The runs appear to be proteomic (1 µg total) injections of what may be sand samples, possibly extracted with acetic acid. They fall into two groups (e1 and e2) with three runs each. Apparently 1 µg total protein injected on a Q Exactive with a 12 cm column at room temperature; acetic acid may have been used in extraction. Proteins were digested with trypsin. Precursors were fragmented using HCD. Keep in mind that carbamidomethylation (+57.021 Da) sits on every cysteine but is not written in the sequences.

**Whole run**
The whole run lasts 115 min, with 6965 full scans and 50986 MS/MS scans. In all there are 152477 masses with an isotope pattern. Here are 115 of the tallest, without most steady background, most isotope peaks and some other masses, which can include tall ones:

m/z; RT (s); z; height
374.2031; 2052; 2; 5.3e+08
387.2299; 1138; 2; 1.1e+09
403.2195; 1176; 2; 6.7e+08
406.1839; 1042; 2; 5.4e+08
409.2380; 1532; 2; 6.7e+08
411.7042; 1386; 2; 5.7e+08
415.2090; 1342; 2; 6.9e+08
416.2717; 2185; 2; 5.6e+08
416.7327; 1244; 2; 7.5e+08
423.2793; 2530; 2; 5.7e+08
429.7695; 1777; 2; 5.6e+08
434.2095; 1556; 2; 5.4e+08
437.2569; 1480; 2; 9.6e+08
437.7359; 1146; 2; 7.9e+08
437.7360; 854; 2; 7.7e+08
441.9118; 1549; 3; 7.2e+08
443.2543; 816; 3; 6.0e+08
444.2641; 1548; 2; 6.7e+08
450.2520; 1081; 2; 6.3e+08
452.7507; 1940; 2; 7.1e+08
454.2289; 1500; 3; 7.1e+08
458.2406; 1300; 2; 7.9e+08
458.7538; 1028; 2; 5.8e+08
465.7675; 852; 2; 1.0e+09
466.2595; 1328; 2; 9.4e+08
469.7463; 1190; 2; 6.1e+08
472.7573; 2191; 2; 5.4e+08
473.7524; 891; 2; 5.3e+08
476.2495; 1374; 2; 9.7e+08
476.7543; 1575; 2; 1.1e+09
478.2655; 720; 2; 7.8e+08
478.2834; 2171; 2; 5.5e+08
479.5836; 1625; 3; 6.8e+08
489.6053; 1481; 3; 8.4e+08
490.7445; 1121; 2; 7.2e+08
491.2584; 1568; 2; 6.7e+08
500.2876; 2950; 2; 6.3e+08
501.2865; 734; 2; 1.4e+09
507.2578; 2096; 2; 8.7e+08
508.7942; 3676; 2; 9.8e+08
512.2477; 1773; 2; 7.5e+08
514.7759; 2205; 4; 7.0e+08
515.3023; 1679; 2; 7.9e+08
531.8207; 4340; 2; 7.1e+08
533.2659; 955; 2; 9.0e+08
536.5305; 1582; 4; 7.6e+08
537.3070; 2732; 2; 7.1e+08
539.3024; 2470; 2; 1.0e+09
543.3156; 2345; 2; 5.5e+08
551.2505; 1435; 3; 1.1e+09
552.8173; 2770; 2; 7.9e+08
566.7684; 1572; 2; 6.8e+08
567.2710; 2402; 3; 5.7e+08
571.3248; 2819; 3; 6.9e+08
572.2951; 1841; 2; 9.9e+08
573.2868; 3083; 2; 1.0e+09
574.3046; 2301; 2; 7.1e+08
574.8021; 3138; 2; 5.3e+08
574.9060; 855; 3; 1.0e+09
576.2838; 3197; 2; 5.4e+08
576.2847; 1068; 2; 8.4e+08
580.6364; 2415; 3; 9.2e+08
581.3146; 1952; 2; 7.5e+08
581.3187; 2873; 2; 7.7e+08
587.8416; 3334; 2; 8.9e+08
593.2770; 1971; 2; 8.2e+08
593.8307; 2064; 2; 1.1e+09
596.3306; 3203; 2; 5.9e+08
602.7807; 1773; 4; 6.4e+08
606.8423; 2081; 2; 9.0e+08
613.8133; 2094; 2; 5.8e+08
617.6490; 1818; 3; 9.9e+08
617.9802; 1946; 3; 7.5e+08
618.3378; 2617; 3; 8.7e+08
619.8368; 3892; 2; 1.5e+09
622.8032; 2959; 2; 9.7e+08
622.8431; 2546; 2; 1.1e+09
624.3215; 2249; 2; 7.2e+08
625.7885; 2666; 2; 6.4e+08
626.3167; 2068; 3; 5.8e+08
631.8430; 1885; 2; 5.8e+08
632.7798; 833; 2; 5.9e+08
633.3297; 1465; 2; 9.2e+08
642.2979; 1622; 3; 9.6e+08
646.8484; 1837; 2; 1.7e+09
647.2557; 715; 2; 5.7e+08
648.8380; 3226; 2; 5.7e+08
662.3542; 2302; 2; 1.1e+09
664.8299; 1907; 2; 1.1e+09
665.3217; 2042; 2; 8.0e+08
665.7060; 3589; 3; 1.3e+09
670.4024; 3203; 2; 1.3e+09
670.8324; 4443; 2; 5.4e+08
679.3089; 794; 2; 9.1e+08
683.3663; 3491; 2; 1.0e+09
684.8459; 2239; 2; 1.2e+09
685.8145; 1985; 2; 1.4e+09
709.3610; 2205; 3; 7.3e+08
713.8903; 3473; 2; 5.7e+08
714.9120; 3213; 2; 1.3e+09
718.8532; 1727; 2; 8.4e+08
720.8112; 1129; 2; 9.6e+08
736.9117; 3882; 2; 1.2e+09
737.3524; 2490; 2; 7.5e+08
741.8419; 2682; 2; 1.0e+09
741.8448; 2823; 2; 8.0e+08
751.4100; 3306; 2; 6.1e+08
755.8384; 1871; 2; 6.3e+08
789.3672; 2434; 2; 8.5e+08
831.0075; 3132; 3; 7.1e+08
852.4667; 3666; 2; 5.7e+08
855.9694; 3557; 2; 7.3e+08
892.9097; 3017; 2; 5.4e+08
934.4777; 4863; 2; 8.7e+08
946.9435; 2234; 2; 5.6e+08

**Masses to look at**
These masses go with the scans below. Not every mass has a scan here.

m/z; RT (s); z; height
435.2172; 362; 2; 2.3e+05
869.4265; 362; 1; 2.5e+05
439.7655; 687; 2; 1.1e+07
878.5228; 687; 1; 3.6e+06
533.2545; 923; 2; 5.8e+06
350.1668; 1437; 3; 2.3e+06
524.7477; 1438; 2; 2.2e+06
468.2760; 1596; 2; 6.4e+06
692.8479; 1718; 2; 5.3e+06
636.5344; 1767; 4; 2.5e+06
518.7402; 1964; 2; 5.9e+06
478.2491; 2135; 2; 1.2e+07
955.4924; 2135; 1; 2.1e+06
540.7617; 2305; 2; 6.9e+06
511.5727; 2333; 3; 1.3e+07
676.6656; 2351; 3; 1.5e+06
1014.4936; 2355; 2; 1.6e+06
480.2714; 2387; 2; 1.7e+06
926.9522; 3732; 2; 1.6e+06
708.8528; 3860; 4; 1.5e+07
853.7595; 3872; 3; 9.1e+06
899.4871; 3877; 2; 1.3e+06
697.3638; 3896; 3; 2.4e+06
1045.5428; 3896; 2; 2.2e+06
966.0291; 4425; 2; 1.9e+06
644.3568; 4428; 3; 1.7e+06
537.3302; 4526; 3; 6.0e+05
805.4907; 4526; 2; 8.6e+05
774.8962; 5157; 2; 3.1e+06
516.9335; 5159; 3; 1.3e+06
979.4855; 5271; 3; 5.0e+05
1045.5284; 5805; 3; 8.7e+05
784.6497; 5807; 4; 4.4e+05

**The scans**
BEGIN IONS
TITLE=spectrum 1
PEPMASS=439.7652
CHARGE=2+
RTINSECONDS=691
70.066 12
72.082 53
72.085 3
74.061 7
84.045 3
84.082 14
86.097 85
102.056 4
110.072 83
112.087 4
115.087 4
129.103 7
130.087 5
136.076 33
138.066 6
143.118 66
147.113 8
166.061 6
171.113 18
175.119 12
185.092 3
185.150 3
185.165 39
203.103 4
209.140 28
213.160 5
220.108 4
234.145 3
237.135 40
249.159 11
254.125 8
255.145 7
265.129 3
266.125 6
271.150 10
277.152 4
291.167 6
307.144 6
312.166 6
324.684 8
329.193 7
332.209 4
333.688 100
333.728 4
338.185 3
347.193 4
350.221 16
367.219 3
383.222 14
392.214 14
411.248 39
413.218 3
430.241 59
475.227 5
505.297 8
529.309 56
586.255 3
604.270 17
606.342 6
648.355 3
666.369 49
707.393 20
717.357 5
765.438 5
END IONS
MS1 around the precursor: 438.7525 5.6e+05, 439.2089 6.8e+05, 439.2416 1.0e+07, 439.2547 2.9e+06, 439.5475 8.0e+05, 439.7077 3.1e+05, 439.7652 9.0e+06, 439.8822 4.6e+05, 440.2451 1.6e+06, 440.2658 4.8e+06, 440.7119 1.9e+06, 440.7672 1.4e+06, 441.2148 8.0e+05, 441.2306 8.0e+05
Sequence: IVHVTGPR
P(correct): 0.99
Identified fragments:
- y1, 175.119
- y3, 329.193
- y4, 430.241
- y5, 529.309
- y6, 666.369
- y6^2, 333.688
- y7, 765.438
- y7^2, 383.222
- b2, 213.160
- b3, 350.221
- y2-NH3, 255.145
- y3-NH3, 312.166
- y4-NH3, 413.218
- y6-H2O, 648.355
- y6-H2O^2, 324.684
- b3-H2O, 332.209
- a2, 185.165
- internal-VH-CO, 209.140
- internal-VH, 237.135
- internal-HVT, 338.185
- imm P, 70.066
- imm V, 72.082
- imm T, 74.061
- imm L/I, 86.097
- imm H, 110.072
- imm R-NH3, 112.087

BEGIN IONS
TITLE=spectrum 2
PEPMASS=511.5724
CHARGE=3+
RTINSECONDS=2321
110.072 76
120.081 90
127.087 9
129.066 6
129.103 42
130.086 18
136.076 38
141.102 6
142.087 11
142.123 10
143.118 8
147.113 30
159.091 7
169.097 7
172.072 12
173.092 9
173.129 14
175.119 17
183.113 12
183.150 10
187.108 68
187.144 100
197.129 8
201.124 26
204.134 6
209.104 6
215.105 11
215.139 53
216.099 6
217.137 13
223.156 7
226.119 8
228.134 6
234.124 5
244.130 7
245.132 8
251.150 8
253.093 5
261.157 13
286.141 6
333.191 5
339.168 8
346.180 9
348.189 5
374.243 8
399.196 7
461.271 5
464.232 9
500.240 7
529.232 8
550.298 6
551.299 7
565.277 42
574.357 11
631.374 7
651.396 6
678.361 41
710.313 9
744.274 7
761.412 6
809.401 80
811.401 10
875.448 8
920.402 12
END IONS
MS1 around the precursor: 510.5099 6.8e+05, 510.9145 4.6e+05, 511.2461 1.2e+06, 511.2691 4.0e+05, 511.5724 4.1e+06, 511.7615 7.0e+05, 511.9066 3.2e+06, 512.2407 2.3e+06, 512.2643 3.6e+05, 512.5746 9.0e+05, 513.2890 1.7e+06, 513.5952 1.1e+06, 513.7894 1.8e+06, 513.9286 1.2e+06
Sequence: LTNFHAMSMTHDK
P(correct): 0.99
Identified fragments:
- y1, 147.113
- y3, 399.196
- y8, 920.402
- y9^2, 529.232
- y12^2, 710.313
- b2, 215.139
- y1-H2O, 129.103
- y1-NH3, 130.086
- y2-H2O, 244.130
- b2-H2O, 197.129
- a2, 187.144
- imm H, 110.072
- imm F, 120.081

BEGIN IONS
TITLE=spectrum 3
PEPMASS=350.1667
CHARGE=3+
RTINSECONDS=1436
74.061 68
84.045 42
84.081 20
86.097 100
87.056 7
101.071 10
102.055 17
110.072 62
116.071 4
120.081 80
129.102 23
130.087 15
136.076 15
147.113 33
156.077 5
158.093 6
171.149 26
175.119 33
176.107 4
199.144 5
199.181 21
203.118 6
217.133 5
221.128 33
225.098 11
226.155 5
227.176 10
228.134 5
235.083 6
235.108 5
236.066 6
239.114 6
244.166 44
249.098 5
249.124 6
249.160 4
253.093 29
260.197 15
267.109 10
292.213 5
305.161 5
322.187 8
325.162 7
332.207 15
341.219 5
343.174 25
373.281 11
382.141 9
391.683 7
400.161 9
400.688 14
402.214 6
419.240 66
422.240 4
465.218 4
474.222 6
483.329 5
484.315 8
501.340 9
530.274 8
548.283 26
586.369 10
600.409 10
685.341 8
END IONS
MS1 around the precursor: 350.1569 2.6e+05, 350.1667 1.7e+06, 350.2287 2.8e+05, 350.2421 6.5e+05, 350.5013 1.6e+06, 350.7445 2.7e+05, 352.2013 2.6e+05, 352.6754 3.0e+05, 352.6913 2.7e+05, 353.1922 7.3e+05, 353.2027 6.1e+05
Sequence: TFDHEPFR
P(correct): 0.99
Identified fragments:
- y1, 175.119
- y2, 322.187
- y3, 419.240
- y4, 548.283
- y5, 685.341
- y5^2, 343.174
- y6^2, 400.688
- y7^2, 474.222
- b2, 249.124
- y1-NH3, 158.093
- y2-NH3, 305.161
- y3-NH3, 402.214
- y4-H2O, 530.274
- y6-H2O^2, 391.683
- y7-H2O^2, 465.218
- a1, 74.061
- a2, 221.128
- internal-DH-CO, 225.098
- internal-HE-CO, 239.114
- internal-HE-H2O, 249.098
- internal-DH, 253.093
- internal-HE, 267.109
- internal-FDH, 400.161
- imm E-H2O, 84.045
- imm E, 102.055
- imm H, 110.072
- imm F, 120.081

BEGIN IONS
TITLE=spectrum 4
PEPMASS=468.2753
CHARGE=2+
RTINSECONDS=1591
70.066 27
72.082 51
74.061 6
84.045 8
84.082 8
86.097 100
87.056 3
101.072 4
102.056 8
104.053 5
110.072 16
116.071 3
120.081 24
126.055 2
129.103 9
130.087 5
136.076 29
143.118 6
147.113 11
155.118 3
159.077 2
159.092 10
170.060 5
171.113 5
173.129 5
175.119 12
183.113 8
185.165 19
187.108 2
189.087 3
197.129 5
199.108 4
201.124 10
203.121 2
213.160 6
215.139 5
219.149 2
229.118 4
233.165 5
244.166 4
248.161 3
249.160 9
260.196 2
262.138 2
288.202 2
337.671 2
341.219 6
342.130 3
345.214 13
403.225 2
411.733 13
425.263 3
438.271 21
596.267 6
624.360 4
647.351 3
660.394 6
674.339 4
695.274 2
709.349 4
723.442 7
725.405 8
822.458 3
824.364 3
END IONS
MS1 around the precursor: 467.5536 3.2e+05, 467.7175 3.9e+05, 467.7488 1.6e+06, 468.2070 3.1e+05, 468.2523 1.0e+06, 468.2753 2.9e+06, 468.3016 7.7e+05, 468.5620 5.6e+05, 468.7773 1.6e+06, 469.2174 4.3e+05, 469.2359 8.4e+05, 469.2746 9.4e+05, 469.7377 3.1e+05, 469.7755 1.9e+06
Sequence: IPTAQHIR
P(correct): 0.80
Alternative assignments: anything else 0.20
Identified fragments:
- y1, 175.119
- y2, 288.202
- y3, 425.263
- y5, 624.360
- y6, 725.405
- y7, 822.458
- y7^2, 411.733
- imm P, 70.066
- imm T, 74.061
- imm Q-NH3, 84.045
- imm L/I, 86.097
- imm Q, 101.072
- imm H, 110.072

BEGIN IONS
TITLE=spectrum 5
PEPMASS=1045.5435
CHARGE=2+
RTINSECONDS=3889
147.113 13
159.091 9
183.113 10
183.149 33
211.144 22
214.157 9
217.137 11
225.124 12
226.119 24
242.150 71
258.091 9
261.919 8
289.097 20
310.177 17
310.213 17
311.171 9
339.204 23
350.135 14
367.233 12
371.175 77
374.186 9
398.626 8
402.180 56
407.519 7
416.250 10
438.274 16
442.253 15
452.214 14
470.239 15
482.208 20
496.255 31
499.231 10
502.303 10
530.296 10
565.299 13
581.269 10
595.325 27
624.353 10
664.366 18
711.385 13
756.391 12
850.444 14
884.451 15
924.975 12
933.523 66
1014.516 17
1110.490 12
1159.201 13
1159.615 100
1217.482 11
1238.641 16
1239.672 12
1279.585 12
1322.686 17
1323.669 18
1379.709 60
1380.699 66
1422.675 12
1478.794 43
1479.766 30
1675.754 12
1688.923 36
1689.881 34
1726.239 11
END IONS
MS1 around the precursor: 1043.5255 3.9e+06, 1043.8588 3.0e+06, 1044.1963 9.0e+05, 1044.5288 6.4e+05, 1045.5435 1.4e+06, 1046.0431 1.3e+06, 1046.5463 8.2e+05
Sequence: IQCPIVGYPEPQIVWYK
P(correct): 0.99
Identified fragments:
- y1, 147.113
- y2, 310.177
- y3, 496.255
- y4, 595.325
- y7, 933.523
- y9, 1159.615
- y10, 1322.686
- y11, 1379.709
- y12, 1478.794
- y14, 1688.923
- y15^2, 924.975
- b2, 242.150
- b3, 402.180
- b4, 499.231
- b6, 711.385
- b2-NH3, 225.124
- b4-NH3, 482.208
- a2, 214.157
- a3, 374.186
- internal-PI-CO, 183.149
- internal-PI, 211.144
- internal-PQ, 226.119
- internal-CP, 258.091
- internal-QC, 289.097
- internal-PIV, 310.213
- internal-PQI, 339.204
- internal-PIVG, 367.233
- internal-CPI, 371.175
- internal-PQIV, 438.274
- internal-PEPQ, 452.214
- internal-PIVGY, 530.296
- internal-PEPQI, 565.299
- internal-PQIVW, 624.353
- internal-PEPQIV, 664.366
- imm W, 159.091

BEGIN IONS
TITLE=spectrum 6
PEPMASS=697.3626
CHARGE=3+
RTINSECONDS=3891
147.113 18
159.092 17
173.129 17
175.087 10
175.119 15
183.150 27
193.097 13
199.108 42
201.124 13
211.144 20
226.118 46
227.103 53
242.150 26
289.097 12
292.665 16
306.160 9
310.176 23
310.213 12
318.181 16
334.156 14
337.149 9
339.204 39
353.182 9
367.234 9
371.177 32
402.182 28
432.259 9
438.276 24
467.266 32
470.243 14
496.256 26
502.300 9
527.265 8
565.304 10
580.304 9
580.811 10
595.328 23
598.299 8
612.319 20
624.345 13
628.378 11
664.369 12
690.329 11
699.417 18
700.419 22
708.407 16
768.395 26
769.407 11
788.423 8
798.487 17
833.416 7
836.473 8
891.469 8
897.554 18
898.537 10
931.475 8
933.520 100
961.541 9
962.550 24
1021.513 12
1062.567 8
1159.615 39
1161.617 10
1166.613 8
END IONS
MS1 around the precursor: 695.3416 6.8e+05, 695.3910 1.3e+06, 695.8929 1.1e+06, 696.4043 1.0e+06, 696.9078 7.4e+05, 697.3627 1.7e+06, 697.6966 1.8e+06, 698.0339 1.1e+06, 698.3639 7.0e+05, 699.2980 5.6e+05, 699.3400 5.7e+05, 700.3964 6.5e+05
Same neutral mass as scan 5, in a different charge state and at about the same time. Recurring here: that scan's b2, b3, y1, y2, y3, y4, y7 and y9.
Sequence: IQCPIVGYPEPQIVWYK
P(correct): 0.99
Identified fragments:
- y1, 147.113
- y2, 310.176
- y3, 496.256
- y4, 595.328
- y5, 708.407
- y6, 836.473
- y7, 933.520
- y7^2, 467.266
- y8, 1062.567
- y9, 1159.615
- y9^2, 580.304
- b2, 242.150
- b3, 402.182
- b5, 612.319
- b7, 768.395
- b8, 931.475
- internal-PIV, 310.213
- internal-PQI, 339.204
- internal-PIVG, 367.234
- internal-CPI, 371.177
- internal-CPIV, 470.243
- internal-PEPQIV, 664.369
- imm W, 159.092
- y9^2 isotope, 580.811

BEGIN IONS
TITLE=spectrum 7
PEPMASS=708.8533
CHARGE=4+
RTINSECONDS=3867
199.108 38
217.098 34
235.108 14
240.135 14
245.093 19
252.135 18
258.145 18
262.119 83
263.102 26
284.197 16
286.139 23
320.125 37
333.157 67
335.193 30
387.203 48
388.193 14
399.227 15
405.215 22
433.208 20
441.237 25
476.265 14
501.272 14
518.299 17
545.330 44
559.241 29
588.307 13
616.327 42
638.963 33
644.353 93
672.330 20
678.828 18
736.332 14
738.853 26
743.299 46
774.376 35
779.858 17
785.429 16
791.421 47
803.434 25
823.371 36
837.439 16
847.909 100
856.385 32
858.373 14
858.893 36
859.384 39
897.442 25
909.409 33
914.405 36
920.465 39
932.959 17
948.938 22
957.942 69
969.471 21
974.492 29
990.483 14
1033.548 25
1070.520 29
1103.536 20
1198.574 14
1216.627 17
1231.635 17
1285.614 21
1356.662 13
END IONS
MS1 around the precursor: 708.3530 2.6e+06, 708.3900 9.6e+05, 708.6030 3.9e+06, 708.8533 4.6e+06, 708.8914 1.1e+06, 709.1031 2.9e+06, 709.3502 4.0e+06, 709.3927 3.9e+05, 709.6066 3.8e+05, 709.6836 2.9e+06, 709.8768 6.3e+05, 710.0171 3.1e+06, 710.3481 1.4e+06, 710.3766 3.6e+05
Sequence: none found

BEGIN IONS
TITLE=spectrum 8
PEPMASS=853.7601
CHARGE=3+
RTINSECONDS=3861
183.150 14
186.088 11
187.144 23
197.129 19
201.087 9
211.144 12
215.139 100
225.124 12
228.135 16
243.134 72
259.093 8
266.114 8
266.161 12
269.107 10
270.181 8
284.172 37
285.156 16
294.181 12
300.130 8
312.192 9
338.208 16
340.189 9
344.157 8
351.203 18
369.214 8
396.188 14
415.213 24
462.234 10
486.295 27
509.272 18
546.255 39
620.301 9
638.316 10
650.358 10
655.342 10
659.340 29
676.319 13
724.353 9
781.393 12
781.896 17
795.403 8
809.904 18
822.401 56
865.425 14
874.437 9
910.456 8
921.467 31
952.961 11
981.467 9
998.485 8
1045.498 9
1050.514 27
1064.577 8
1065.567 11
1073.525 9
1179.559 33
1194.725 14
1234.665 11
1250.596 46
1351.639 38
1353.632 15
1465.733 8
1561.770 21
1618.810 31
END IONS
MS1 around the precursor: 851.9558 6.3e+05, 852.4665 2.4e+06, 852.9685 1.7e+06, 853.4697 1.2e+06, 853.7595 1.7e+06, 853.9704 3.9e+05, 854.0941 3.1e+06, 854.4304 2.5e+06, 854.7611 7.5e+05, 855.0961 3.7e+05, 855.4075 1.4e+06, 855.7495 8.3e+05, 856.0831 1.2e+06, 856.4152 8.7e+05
Sequence: ELLNGQSAQGPLTAEEVYLMMHK
P(correct): 0.99
Identified fragments:
- y2, 284.172
- y3, 415.213
- y4, 546.255
- y5, 659.340
- y6, 822.401
- y7, 921.467
- y8, 1050.514
- y9, 1179.559
- y10, 1250.596
- y11, 1351.639
- y11^2, 676.319
- y13, 1561.770
- y13^2, 781.393
- y14, 1618.810
- y14^2, 809.904
- y17^2, 952.961
- y19^2, 1045.498
- b2, 243.134
- b6, 655.342
- b10, 998.485
- y2-H2O, 266.161
- y15-NH3^2, 865.425
- b2-H2O, 225.124
- b3-H2O, 338.208
- b5-H2O, 509.272
- b6-NH3, 638.316
- b7-H2O, 724.353
- b8-H2O, 795.403
- b10-NH3, 981.467
- a2, 215.139
- internal-PL-CO, 183.150
- internal-GQ, 186.088
- internal-AE, 201.087
- internal-PL, 211.144
- internal-LN, 228.135
- internal-EE, 259.093
- internal-MH, 269.107
- internal-LNG, 285.156
- internal-PLT-H2O, 294.181
- internal-NGQ, 300.130
- internal-PLT, 312.192
- internal-GQSA, 344.157
- internal-GPLT, 369.214
- y13^2 isotope, 781.896

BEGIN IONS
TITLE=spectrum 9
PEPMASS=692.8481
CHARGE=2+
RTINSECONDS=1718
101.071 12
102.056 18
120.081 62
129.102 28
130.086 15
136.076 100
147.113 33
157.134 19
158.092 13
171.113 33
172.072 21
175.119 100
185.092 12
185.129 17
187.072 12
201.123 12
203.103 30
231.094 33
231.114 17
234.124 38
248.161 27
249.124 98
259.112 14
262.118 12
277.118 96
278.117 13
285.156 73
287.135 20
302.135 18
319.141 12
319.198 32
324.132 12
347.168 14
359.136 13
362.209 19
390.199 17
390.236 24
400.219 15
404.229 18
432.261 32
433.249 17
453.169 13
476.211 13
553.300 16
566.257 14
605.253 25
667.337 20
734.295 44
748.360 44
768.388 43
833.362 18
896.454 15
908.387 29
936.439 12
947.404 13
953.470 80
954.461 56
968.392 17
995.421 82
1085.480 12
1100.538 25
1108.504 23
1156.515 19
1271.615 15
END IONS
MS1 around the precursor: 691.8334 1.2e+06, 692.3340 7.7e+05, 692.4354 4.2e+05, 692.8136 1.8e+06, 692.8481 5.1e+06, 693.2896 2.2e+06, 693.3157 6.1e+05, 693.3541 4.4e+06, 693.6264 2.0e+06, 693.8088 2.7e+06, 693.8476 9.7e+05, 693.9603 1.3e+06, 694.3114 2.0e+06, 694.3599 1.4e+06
Sequence: IGNFGQTNYAATK
P(correct): 0.99
Identified fragments:
- y1, 147.113
- y2, 248.161
- y3, 319.198
- y4, 390.236
- y5, 553.300
- y6, 667.337
- y7, 768.388
- y8, 896.454
- y9, 953.470
- y10, 1100.538
- b2, 171.113
- b3, 285.156
- y1-H2O, 129.102
- y1-NH3, 130.086
- y9-NH3, 936.439
- internal-GQT, 287.135
- internal-GNF, 319.141
- imm Q, 101.071
- imm F, 120.081
- imm Y, 136.076
Looks chimeric with: GHEELTGEDYNVEEEGDR [z=3] - y1 175.119, b3 324.132, y3 347.168, y4 476.211, b5 566.257, y5 605.253, y6 734.295, y7 833.362, y8 947.404, b9 968.392

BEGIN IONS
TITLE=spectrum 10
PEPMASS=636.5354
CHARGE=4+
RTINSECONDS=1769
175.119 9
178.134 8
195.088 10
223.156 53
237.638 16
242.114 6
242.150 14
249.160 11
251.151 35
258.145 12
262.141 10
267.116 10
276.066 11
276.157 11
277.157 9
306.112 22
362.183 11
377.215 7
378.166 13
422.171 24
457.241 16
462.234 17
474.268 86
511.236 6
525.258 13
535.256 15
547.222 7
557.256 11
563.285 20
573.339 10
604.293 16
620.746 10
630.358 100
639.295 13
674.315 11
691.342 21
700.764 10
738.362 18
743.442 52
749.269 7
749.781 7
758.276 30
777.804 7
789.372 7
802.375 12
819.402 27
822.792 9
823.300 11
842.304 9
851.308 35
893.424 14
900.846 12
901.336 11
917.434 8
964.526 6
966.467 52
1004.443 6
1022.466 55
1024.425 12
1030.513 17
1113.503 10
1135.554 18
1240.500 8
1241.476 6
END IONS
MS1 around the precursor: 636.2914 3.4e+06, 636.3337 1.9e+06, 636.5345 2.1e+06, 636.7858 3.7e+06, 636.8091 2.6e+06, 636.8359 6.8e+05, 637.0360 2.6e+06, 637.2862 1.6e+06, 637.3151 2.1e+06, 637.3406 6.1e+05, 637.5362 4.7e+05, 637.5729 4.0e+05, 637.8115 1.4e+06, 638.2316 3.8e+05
Sequence: TPYHHSDGESECDEGVLGVPTTR
P(correct): 0.99
Identified fragments:
- y1, 175.119
- y3, 377.215
- y4, 474.268
- y4^2, 237.638
- y5, 573.339
- y6, 630.358
- y7, 743.442
- b11, 1240.500
- b11^2, 620.746
- b12^2, 700.764
- b13^2, 758.276
- b14^2, 822.792
- b15^2, 851.308
- b16^2, 900.846
- y4-NH3, 457.241
- b10-H2O^2, 547.222
- b13-H2O^2, 749.269
- b15-H2O^2, 842.304
- b14^2 isotope, 823.300

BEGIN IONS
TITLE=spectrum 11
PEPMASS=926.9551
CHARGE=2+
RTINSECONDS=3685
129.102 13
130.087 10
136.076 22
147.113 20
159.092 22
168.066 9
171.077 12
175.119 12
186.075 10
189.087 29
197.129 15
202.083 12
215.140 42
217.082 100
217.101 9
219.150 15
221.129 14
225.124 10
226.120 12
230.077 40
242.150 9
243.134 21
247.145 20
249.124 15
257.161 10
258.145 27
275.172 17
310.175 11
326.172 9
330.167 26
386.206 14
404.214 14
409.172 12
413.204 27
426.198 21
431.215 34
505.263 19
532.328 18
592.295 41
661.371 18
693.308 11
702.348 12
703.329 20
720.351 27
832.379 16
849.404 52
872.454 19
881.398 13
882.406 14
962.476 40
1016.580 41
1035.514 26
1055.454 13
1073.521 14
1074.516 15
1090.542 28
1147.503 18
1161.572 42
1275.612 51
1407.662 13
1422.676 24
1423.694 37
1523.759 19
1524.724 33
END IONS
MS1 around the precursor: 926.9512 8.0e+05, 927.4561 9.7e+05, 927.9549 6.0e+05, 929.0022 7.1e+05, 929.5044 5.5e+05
Sequence: SEITFNAQLEQSTEQK
P(correct): 0.99
Identified fragments:
- y1, 147.113
- y2, 275.172
- y3, 404.214
- y4, 505.263
- y5, 592.295
- y6, 720.351
- y7, 849.404
- y8, 962.476
- y9, 1090.542
- y10, 1161.572
- y11, 1275.612
- y12, 1422.676
- y13, 1523.759
- b2, 217.082
- b3, 330.167
- b4, 431.215
- y1-H2O, 129.102
- y1-NH3, 130.087
- y2-H2O, 257.161
- y2-NH3, 258.145
- y3-H2O, 386.206
- y6-H2O, 702.348
- y6-NH3, 703.329
- y7-NH3, 832.379
- y9-NH3, 1073.521
- b4-H2O, 413.204
- a2, 189.087
- internal-IT-H2O, 197.129
- internal-IT, 215.140
- internal-TF-CO, 221.129
- internal-EI-H2O, 225.124
- internal-QL, 242.150
- internal-EI, 243.134
- internal-TF, 249.124
- y9-NH3 isotope, 1074.516

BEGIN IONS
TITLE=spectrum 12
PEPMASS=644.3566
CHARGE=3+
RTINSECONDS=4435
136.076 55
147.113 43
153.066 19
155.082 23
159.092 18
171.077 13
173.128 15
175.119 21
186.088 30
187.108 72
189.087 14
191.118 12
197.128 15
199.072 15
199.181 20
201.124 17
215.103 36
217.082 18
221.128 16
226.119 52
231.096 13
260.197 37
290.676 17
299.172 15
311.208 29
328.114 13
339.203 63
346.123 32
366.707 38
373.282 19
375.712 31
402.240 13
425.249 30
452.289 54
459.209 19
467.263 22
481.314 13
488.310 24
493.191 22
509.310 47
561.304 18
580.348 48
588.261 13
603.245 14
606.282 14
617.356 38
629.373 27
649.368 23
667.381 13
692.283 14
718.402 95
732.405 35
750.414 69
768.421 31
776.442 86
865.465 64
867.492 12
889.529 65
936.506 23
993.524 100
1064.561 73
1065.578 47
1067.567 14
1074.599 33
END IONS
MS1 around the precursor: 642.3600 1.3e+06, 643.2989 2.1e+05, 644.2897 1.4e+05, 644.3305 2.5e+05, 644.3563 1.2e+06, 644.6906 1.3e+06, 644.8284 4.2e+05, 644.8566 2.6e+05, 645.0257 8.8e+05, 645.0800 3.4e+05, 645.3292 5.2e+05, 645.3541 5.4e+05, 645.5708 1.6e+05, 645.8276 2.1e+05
Sequence: PGALIGASTVAGAFTEDIIK
P(correct): 0.99
Identified fragments:
- y1, 147.113
- y2, 260.197
- y3, 373.282
- y4, 488.310
- y5, 617.356
- y6, 718.402
- y7, 865.465
- y8, 936.506
- y9, 993.524
- y10, 1064.561
- b2, 155.082
- b3, 226.119
- b4, 339.203
- b5, 452.289
- b6, 509.310
- b7, 580.348
- b8, 667.381
- b9, 768.421
- b10, 867.492
- b8-H2O, 649.368
- b9-H2O, 750.414
- a4, 311.208
- a6, 481.314
- internal-ST-H2O, 171.077
- internal-TV-CO, 173.128
- internal-ST, 189.087
- internal-TV, 201.124
- internal-TE, 231.096
- internal-VAGA, 299.172
- internal-TED-H2O, 328.114
- internal-TED, 346.123
- internal-TEDI, 459.209
- internal-FTED, 493.191

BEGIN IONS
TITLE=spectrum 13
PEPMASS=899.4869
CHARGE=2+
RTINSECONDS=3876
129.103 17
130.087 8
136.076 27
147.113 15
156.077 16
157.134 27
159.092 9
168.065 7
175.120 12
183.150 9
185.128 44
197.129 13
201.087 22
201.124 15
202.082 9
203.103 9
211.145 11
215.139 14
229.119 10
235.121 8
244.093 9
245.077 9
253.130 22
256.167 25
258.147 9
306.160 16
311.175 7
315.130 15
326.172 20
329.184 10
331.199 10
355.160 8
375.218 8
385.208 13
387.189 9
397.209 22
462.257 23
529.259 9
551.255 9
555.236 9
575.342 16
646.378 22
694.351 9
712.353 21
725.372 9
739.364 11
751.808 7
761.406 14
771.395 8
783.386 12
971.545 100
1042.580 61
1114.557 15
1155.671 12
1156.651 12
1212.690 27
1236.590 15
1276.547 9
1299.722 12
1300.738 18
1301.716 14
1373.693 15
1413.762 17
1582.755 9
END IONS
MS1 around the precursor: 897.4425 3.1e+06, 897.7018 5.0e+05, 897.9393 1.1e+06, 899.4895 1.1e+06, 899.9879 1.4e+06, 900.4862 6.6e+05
Sequence: ALAENSGLAPIDALSDLK
P(correct): 0.99
Identified fragments:
- y1, 147.113
- y4, 462.257
- y5, 575.342
- y6, 646.378
- y7, 761.406
- y9, 971.545
- y10, 1042.580
- y11, 1155.671
- y12, 1212.690
- y13, 1299.722
- y14, 1413.762
- b2, 185.128
- b3, 256.167
- b4, 385.208
- y1-H2O, 129.103
- y1-NH3, 130.087
- b8-NH3, 739.364
- a2, 157.134
- internal-PI-CO, 183.150
- internal-AE, 201.087
- internal-LS, 201.124
- internal-NS, 202.082
- internal-PI, 211.145
- internal-ID, 229.119
- internal-EN, 244.093
- internal-SGL, 258.147
- internal-AEN, 315.130
- internal-PID, 326.172
- internal-SGLA, 329.184
- internal-DALS, 387.189
- internal-APID, 397.209

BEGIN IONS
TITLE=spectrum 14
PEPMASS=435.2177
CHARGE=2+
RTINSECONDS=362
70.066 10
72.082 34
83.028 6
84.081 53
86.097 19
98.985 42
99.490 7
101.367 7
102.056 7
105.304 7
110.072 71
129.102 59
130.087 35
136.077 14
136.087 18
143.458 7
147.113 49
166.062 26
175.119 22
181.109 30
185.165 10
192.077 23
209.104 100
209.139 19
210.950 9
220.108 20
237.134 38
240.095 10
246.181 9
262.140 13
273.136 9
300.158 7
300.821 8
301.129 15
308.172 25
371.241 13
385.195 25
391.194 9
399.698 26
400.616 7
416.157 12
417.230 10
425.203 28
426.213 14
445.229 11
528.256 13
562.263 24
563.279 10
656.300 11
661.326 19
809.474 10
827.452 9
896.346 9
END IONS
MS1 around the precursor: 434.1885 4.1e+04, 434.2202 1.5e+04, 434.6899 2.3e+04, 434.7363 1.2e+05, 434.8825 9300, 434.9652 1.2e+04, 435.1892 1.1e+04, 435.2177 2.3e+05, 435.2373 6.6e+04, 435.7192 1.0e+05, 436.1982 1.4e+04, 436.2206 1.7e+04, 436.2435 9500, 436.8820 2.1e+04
Sequence: AHVHYDK
P(correct): 0.99
Identified fragments:
- y1, 147.113
- y2, 262.140
- y3, 425.203
- y4, 562.263
- y5, 661.326
- y6^2, 399.698
- b2, 209.104
- b3, 308.172
- b4, 445.229
- y1-H2O, 129.102
- y1-NH3, 130.087
- a2, 181.109
- precursor-H2O^2, 426.213
- internal-HV-CO, 209.139
- internal-HV, 237.134
- internal-HY-CO, 273.136
- internal-HY, 301.129
- internal-HYD, 416.157
- imm V, 72.082
- imm K-NH3, 84.081
- imm H, 110.072
- imm Y, 136.077

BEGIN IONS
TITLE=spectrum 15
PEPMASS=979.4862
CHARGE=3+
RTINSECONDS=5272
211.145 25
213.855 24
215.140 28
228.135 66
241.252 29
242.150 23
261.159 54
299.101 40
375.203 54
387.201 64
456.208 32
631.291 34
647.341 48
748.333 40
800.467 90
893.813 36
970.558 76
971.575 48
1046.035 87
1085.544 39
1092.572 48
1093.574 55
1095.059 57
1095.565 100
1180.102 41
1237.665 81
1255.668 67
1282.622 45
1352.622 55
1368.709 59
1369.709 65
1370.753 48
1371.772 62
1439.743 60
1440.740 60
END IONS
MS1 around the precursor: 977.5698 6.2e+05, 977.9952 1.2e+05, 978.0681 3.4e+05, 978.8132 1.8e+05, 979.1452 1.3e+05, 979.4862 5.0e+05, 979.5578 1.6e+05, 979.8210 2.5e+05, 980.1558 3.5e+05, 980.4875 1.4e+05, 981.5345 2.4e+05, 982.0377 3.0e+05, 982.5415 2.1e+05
Sequence: DSNFNGIVDLVEGHALYYEGEGGLIVR
P(correct): 0.60
Alternative assignments: anything else 0.40
Identified fragments:
- y8, 800.467
- y10, 1092.572
- y12, 1368.709
- y13, 1439.743
- y20^2, 1095.059
- y22^2, 1180.102
- b7, 748.333
- b3-H2O, 299.101
- internal-GGL, 228.135
- y10 isotope, 1093.574
- y20^2 isotope, 1095.565
- y12 isotope, 1369.709
- y13 isotope, 1440.740

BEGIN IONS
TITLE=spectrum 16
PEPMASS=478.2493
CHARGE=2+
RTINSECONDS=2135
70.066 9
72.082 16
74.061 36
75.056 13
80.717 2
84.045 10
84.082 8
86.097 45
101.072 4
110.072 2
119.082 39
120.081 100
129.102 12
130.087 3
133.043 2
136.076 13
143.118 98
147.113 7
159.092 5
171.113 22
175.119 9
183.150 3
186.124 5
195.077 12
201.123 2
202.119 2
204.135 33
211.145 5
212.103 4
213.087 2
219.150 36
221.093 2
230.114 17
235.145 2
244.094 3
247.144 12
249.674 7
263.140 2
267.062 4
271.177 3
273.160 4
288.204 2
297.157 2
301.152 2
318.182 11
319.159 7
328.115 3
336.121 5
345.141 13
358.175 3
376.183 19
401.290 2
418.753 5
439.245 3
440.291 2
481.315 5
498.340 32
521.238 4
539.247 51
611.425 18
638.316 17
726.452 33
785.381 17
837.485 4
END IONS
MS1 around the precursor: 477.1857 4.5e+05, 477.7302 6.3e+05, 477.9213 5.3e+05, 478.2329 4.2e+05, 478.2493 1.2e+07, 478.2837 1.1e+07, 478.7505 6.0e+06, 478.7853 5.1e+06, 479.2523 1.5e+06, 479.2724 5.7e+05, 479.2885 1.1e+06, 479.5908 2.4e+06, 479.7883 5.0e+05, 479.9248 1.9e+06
Sequence: GIFVYGDGK
P(correct): 0.99
Identified fragments:
- y1, 147.113
- y2, 204.135
- y3, 319.159
- y4, 376.183
- y5, 539.247
- y6, 638.316
- y7, 785.381
- b2, 171.113
- b3, 318.182
- y1-H2O, 129.102
- y1-NH3, 130.087
- y2-H2O, 186.124
- y3-H2O, 301.152
- y4-H2O, 358.175
- y5-H2O, 521.238
- a2, 143.118
- internal-FV-CO, 219.150
- internal-YG, 221.093
- internal-VY-CO, 235.145
- internal-FV, 247.144
- internal-VY, 263.140
- internal-YGD, 336.121
- imm V, 72.082
- imm K-NH3, 84.082
- imm L/I, 86.097
- imm F, 120.081
- imm Y, 136.076

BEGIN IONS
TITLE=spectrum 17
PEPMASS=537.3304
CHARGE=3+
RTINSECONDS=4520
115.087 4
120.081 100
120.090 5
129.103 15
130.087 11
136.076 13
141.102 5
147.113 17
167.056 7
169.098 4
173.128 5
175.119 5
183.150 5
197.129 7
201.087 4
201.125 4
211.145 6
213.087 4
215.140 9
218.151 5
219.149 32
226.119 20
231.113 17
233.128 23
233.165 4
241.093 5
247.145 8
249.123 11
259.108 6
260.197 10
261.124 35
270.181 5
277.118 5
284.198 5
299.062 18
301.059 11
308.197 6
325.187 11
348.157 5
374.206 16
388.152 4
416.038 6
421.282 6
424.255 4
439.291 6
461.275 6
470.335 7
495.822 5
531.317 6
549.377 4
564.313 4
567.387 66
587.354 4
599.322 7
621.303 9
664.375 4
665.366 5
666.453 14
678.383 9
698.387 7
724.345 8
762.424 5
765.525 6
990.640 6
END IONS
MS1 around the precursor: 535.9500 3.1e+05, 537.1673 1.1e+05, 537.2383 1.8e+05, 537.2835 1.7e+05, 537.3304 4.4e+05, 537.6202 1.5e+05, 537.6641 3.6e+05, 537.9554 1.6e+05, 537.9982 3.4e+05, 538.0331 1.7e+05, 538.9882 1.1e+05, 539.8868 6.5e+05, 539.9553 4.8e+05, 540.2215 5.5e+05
Sequence: FVPYLPQVVPPILK
P(correct): 0.99
Identified fragments:
- y1, 147.113
- y2, 260.197
- y4, 470.335
- y5, 567.387
- y5^2, 284.198
- y6, 666.453
- y7, 765.525
- y9, 990.640
- y9^2, 495.822
- b2, 247.145
- y1-H2O, 129.103
- y1-NH3, 130.087
- a2, 219.149
- internal-LP-CO, 183.150
- internal-VP, 197.129
- internal-LP, 211.145
- internal-PQ, 226.119
- internal-PY-CO, 233.128
- internal-PY, 261.124
- internal-PPI, 308.197
- internal-PQV, 325.187
- internal-PYL, 374.206
- internal-PPIL, 421.282
- internal-PQVV, 424.255
- internal-PYLPQ, 599.322
- internal-PYLPQV, 698.387
- imm F, 120.081
- imm Y, 136.076

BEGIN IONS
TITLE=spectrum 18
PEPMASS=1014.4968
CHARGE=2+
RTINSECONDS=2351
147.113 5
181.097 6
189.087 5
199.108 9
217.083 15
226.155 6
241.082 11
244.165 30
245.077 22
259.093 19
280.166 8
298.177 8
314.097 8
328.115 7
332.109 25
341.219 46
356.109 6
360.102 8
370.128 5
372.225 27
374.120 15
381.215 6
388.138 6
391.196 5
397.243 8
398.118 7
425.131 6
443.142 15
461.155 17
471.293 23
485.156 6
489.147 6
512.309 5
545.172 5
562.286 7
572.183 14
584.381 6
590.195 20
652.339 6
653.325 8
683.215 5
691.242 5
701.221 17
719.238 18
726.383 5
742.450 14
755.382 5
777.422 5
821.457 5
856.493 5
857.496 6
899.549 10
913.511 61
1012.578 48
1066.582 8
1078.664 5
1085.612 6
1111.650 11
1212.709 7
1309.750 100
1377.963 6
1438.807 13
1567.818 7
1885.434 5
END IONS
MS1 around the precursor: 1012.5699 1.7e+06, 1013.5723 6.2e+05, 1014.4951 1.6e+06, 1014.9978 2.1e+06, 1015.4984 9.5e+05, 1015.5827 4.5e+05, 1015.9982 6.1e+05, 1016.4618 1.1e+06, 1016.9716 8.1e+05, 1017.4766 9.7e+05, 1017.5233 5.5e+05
Sequence: TDDEEEPTVVGNGTIVGAPK
P(correct): 0.99
Identified fragments:
- y1, 147.113
- y2, 244.165
- y4, 372.225
- y5, 471.293
- y6, 584.381
- y8, 742.450
- y9, 856.493
- y10, 913.511
- y11, 1012.578
- y12, 1111.650
- y13, 1212.709
- y14, 1309.750
- y15, 1438.807
- y16, 1567.818
- b2, 217.083
- b3, 332.109
- b4, 461.155
- b5, 590.195
- b6, 719.238
- y2-H2O, 226.155
- y3-NH3, 298.177
- b3-H2O, 314.097
- b4-H2O, 443.142
- b5-H2O, 572.183
- b6-H2O, 701.221
- a2, 189.087
- a6, 691.242
- internal-PT-H2O, 181.097
- internal-PT, 199.108
- internal-EE-H2O, 241.082
- internal-DE, 245.077
- internal-EE, 259.093
- internal-IVGA, 341.219
- internal-DEE-H2O, 356.109
- internal-DDE, 360.102
- internal-EEE-H2O, 370.128
- internal-DEE, 374.120
- internal-EEE, 388.138
- internal-PTVV, 397.243
- internal-DDEE, 489.147

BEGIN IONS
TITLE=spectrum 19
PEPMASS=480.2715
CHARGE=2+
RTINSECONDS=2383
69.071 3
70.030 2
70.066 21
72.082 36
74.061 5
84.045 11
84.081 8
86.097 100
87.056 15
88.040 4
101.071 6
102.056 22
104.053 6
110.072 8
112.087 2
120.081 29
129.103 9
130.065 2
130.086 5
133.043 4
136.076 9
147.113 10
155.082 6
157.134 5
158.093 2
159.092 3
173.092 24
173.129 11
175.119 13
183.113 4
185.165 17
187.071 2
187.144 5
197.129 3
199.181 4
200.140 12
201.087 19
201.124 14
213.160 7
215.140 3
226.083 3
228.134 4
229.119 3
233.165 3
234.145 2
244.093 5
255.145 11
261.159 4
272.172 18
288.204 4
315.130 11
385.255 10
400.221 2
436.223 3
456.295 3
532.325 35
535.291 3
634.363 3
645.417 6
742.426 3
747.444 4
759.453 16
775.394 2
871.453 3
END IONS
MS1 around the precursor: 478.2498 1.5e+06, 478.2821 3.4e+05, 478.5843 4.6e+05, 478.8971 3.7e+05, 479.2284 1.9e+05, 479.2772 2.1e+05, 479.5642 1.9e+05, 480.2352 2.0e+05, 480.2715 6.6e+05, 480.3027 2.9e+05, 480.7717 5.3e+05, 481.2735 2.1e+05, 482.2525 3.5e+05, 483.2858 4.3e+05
Sequence: AENIFLPR
P(correct): 0.99
Identified fragments:
- y1, 175.119
- y2, 272.172
- y3, 385.255
- y4, 532.325
- y6, 759.453
- b2, 201.087
- b3, 315.130
- y1-NH3, 158.093
- y2-NH3, 255.145
- y6-NH3, 742.426
- a2, 173.092
- internal-NI-CO, 200.140
- internal-EN-H2O, 226.083
- internal-NI, 228.134
- internal-IF-CO, 233.165
- internal-EN, 244.093
- internal-IF, 261.159
- imm P, 70.066
- imm E-H2O, 84.045
- imm L/I, 86.097
- imm N, 87.056
- imm E, 102.056
- imm R-NH3, 112.087
- imm F, 120.081

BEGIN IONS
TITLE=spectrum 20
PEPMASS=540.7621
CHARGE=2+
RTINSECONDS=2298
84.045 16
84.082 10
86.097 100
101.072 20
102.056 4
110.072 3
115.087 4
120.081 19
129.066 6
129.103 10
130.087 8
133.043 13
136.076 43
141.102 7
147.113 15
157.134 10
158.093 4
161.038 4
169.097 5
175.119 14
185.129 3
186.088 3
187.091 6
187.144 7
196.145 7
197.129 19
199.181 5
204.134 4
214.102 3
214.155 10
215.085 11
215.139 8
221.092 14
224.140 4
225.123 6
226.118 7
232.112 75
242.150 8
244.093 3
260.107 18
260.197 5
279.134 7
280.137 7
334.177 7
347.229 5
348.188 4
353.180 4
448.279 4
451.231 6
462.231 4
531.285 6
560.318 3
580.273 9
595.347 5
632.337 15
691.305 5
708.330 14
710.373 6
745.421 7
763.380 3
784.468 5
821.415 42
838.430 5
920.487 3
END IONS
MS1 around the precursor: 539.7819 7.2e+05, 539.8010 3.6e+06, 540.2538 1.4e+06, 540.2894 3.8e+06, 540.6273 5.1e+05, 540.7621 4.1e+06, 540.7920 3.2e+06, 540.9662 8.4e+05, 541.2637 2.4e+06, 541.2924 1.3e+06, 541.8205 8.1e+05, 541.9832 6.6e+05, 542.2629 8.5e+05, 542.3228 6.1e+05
Sequence: CVLQEFER
P(correct): 0.99
Identified fragments:
- y1, 175.119
- y3, 451.231
- y4, 580.273
- y5, 708.330
- y6, 821.415
- y7, 920.487
- b2, 260.107
- y1-NH3, 158.093
- y5-NH3, 691.305
- a1, 133.043
- a2, 232.112
- imm E-H2O, 84.045
- imm L/I, 86.097
- imm Q, 101.072
- imm E, 102.056
- imm F, 120.081
Looks chimeric with: QLQDFTSLK [z=2] - y1 147.113, b2 242.150, y2 260.197, y3 347.229, y4 448.279, y5 595.347, y6 710.373, y7 838.430

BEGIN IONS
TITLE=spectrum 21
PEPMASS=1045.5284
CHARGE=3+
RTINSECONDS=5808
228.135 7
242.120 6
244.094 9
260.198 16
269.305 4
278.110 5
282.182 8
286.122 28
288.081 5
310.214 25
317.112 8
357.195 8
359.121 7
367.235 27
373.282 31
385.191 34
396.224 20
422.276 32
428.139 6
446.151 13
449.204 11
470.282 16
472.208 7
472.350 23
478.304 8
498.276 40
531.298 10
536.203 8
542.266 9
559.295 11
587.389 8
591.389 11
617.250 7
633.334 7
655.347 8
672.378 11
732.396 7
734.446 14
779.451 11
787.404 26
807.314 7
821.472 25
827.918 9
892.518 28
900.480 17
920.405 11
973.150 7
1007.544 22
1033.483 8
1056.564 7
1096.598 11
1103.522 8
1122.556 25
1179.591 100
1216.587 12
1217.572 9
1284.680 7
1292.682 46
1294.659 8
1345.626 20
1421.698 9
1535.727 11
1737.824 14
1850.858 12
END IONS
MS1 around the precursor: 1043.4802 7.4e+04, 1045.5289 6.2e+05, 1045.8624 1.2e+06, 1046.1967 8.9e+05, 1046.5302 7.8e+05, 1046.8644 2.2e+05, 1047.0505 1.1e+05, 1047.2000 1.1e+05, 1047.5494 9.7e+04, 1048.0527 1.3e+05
Sequence: GMPVLPALNYLDLSDNELGDDASFDVLIK
P(correct): 0.99
Identified fragments:
- y2, 260.198
- y3, 373.282
- y4, 472.350
- y6, 734.446
- y7, 821.472
- y8, 892.518
- y9, 1007.544
- y11, 1179.591
- y12, 1292.682
- y16, 1737.824
- b3, 286.122
- b4, 385.191
- b5, 498.276
- b8, 779.451
- b10, 1056.564
- b12, 1284.680
- a4, 357.195
- a5, 470.282
- internal-LN, 228.135
- internal-NE, 244.094
- internal-LPA, 282.182
- internal-GDD, 288.081
- internal-PVL, 310.214
- internal-SDN, 317.112
- internal-DNE, 359.121
- internal-PALN, 396.224
- internal-SDNE, 446.151
- internal-SFDV, 449.204
- internal-DNEL, 472.208
- internal-PVLPA, 478.304
- internal-PVLPAL, 591.389
- internal-PALNYL, 672.378

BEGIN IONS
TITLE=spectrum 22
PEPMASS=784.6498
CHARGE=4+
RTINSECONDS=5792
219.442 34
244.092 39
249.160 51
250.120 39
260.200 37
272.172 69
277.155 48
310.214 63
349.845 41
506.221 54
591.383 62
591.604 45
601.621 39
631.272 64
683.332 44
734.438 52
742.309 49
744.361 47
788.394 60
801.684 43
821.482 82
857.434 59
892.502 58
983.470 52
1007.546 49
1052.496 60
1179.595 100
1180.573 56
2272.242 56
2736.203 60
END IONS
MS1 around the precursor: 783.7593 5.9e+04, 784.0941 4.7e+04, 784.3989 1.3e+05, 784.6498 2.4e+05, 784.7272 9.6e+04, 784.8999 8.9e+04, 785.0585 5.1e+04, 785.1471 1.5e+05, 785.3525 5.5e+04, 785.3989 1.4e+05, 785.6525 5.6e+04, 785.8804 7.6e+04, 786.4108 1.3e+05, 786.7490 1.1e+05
Sequence: GMPVLPALNYLDLSDNELGDDASFDVLIK via the M+1 peak
P(correct): 0.90
Identified fragments:
- y2, 260.200
- y6, 734.438
- y7, 821.482
- y9, 1007.546
- y11, 1179.595
- y18^2, 983.470
- internal-PVL, 310.214

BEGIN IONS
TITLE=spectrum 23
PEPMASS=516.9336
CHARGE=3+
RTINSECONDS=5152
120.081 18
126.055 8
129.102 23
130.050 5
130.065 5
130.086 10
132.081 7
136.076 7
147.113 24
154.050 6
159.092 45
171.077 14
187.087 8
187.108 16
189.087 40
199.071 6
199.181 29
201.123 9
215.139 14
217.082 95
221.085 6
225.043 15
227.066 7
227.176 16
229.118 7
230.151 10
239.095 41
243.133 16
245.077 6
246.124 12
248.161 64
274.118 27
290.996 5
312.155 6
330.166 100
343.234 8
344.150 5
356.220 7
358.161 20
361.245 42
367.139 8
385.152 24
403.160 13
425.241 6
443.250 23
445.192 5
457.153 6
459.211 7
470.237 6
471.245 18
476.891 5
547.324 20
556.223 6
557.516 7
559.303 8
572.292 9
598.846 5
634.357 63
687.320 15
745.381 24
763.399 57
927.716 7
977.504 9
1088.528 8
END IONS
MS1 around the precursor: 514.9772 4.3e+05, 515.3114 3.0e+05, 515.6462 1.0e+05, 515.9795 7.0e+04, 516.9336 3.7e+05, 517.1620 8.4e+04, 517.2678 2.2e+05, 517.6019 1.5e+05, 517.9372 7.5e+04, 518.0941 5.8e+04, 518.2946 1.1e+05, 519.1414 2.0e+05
Sequence: SELIEDVESWLTK
P(correct): 0.99
Identified fragments:
- y1, 147.113
- y2, 248.161
- y3, 361.245
- y4, 547.324
- y5, 634.357
- y6, 763.399
- b2, 217.082
- b3, 330.166
- b4, 443.250
- b5, 572.292
- b6, 687.320
- y1-H2O, 129.102
- y1-NH3, 130.086
- y2-H2O, 230.151
- y3-H2O, 343.234
- y9-H2O, 1088.528
- b2-H2O, 199.071
- b3-H2O, 312.155
- b4-H2O, 425.241
- a2, 189.087
- internal-LI-CO, 199.181
- internal-VE-CO, 201.123
- internal-LT, 215.139
- internal-ED-H2O, 227.066
- internal-LI, 227.176
- internal-VE, 229.118
- internal-EL, 243.133
- internal-ED, 245.077
- internal-SW-CO, 246.124
- internal-SW, 274.118
- internal-ELI, 356.220
- internal-IED, 358.161
- internal-ESW-H2O, 385.152
- internal-ESW, 403.160
- internal-LIED, 471.245
- imm W, 159.092

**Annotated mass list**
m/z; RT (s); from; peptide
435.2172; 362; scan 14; AHVHYDK
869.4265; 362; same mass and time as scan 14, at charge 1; AHVHYDK
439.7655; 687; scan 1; IVHVTGPR
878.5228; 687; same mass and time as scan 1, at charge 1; IVHVTGPR
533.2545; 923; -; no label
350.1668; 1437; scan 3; TFDHEPFR
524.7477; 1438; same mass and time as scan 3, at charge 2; TFDHEPFR
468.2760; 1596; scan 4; IPTAQHIR (uncertain)
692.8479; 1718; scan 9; IGNFGQTNYAATK
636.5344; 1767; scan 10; TPYHHSDGESECDEGVLGVPTTR
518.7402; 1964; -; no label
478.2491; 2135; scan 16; GIFVYGDGK
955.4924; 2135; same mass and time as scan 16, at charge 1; GIFVYGDGK
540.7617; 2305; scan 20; CVLQEFER
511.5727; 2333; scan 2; LTNFHAMSMTHDK
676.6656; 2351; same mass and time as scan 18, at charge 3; TDDEEEPTVVGNGTIVGAPK
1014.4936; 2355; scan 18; TDDEEEPTVVGNGTIVGAPK
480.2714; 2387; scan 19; AENIFLPR
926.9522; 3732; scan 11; SEITFNAQLEQSTEQK
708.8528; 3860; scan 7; no label
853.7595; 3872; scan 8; ELLNGQSAQGPLTAEEVYLMMHK
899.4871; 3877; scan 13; ALAENSGLAPIDALSDLK
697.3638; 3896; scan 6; IQCPIVGYPEPQIVWYK
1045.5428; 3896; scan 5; IQCPIVGYPEPQIVWYK
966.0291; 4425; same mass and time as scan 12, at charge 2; PGALIGASTVAGAFTEDIIK
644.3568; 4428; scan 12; PGALIGASTVAGAFTEDIIK
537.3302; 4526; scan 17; FVPYLPQVVPPILK
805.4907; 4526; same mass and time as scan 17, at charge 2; FVPYLPQVVPPILK
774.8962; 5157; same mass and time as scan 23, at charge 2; SELIEDVESWLTK
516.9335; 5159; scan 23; SELIEDVESWLTK
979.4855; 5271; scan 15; DSNFNGIVDLVEGHALYYEGEGGLIVR (uncertain)
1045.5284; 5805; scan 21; GMPVLPALNYLDLSDNELGDDASFDVLIK
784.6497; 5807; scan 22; GMPVLPALNYLDLSDNELGDDASFDVLIK via the M+1 peak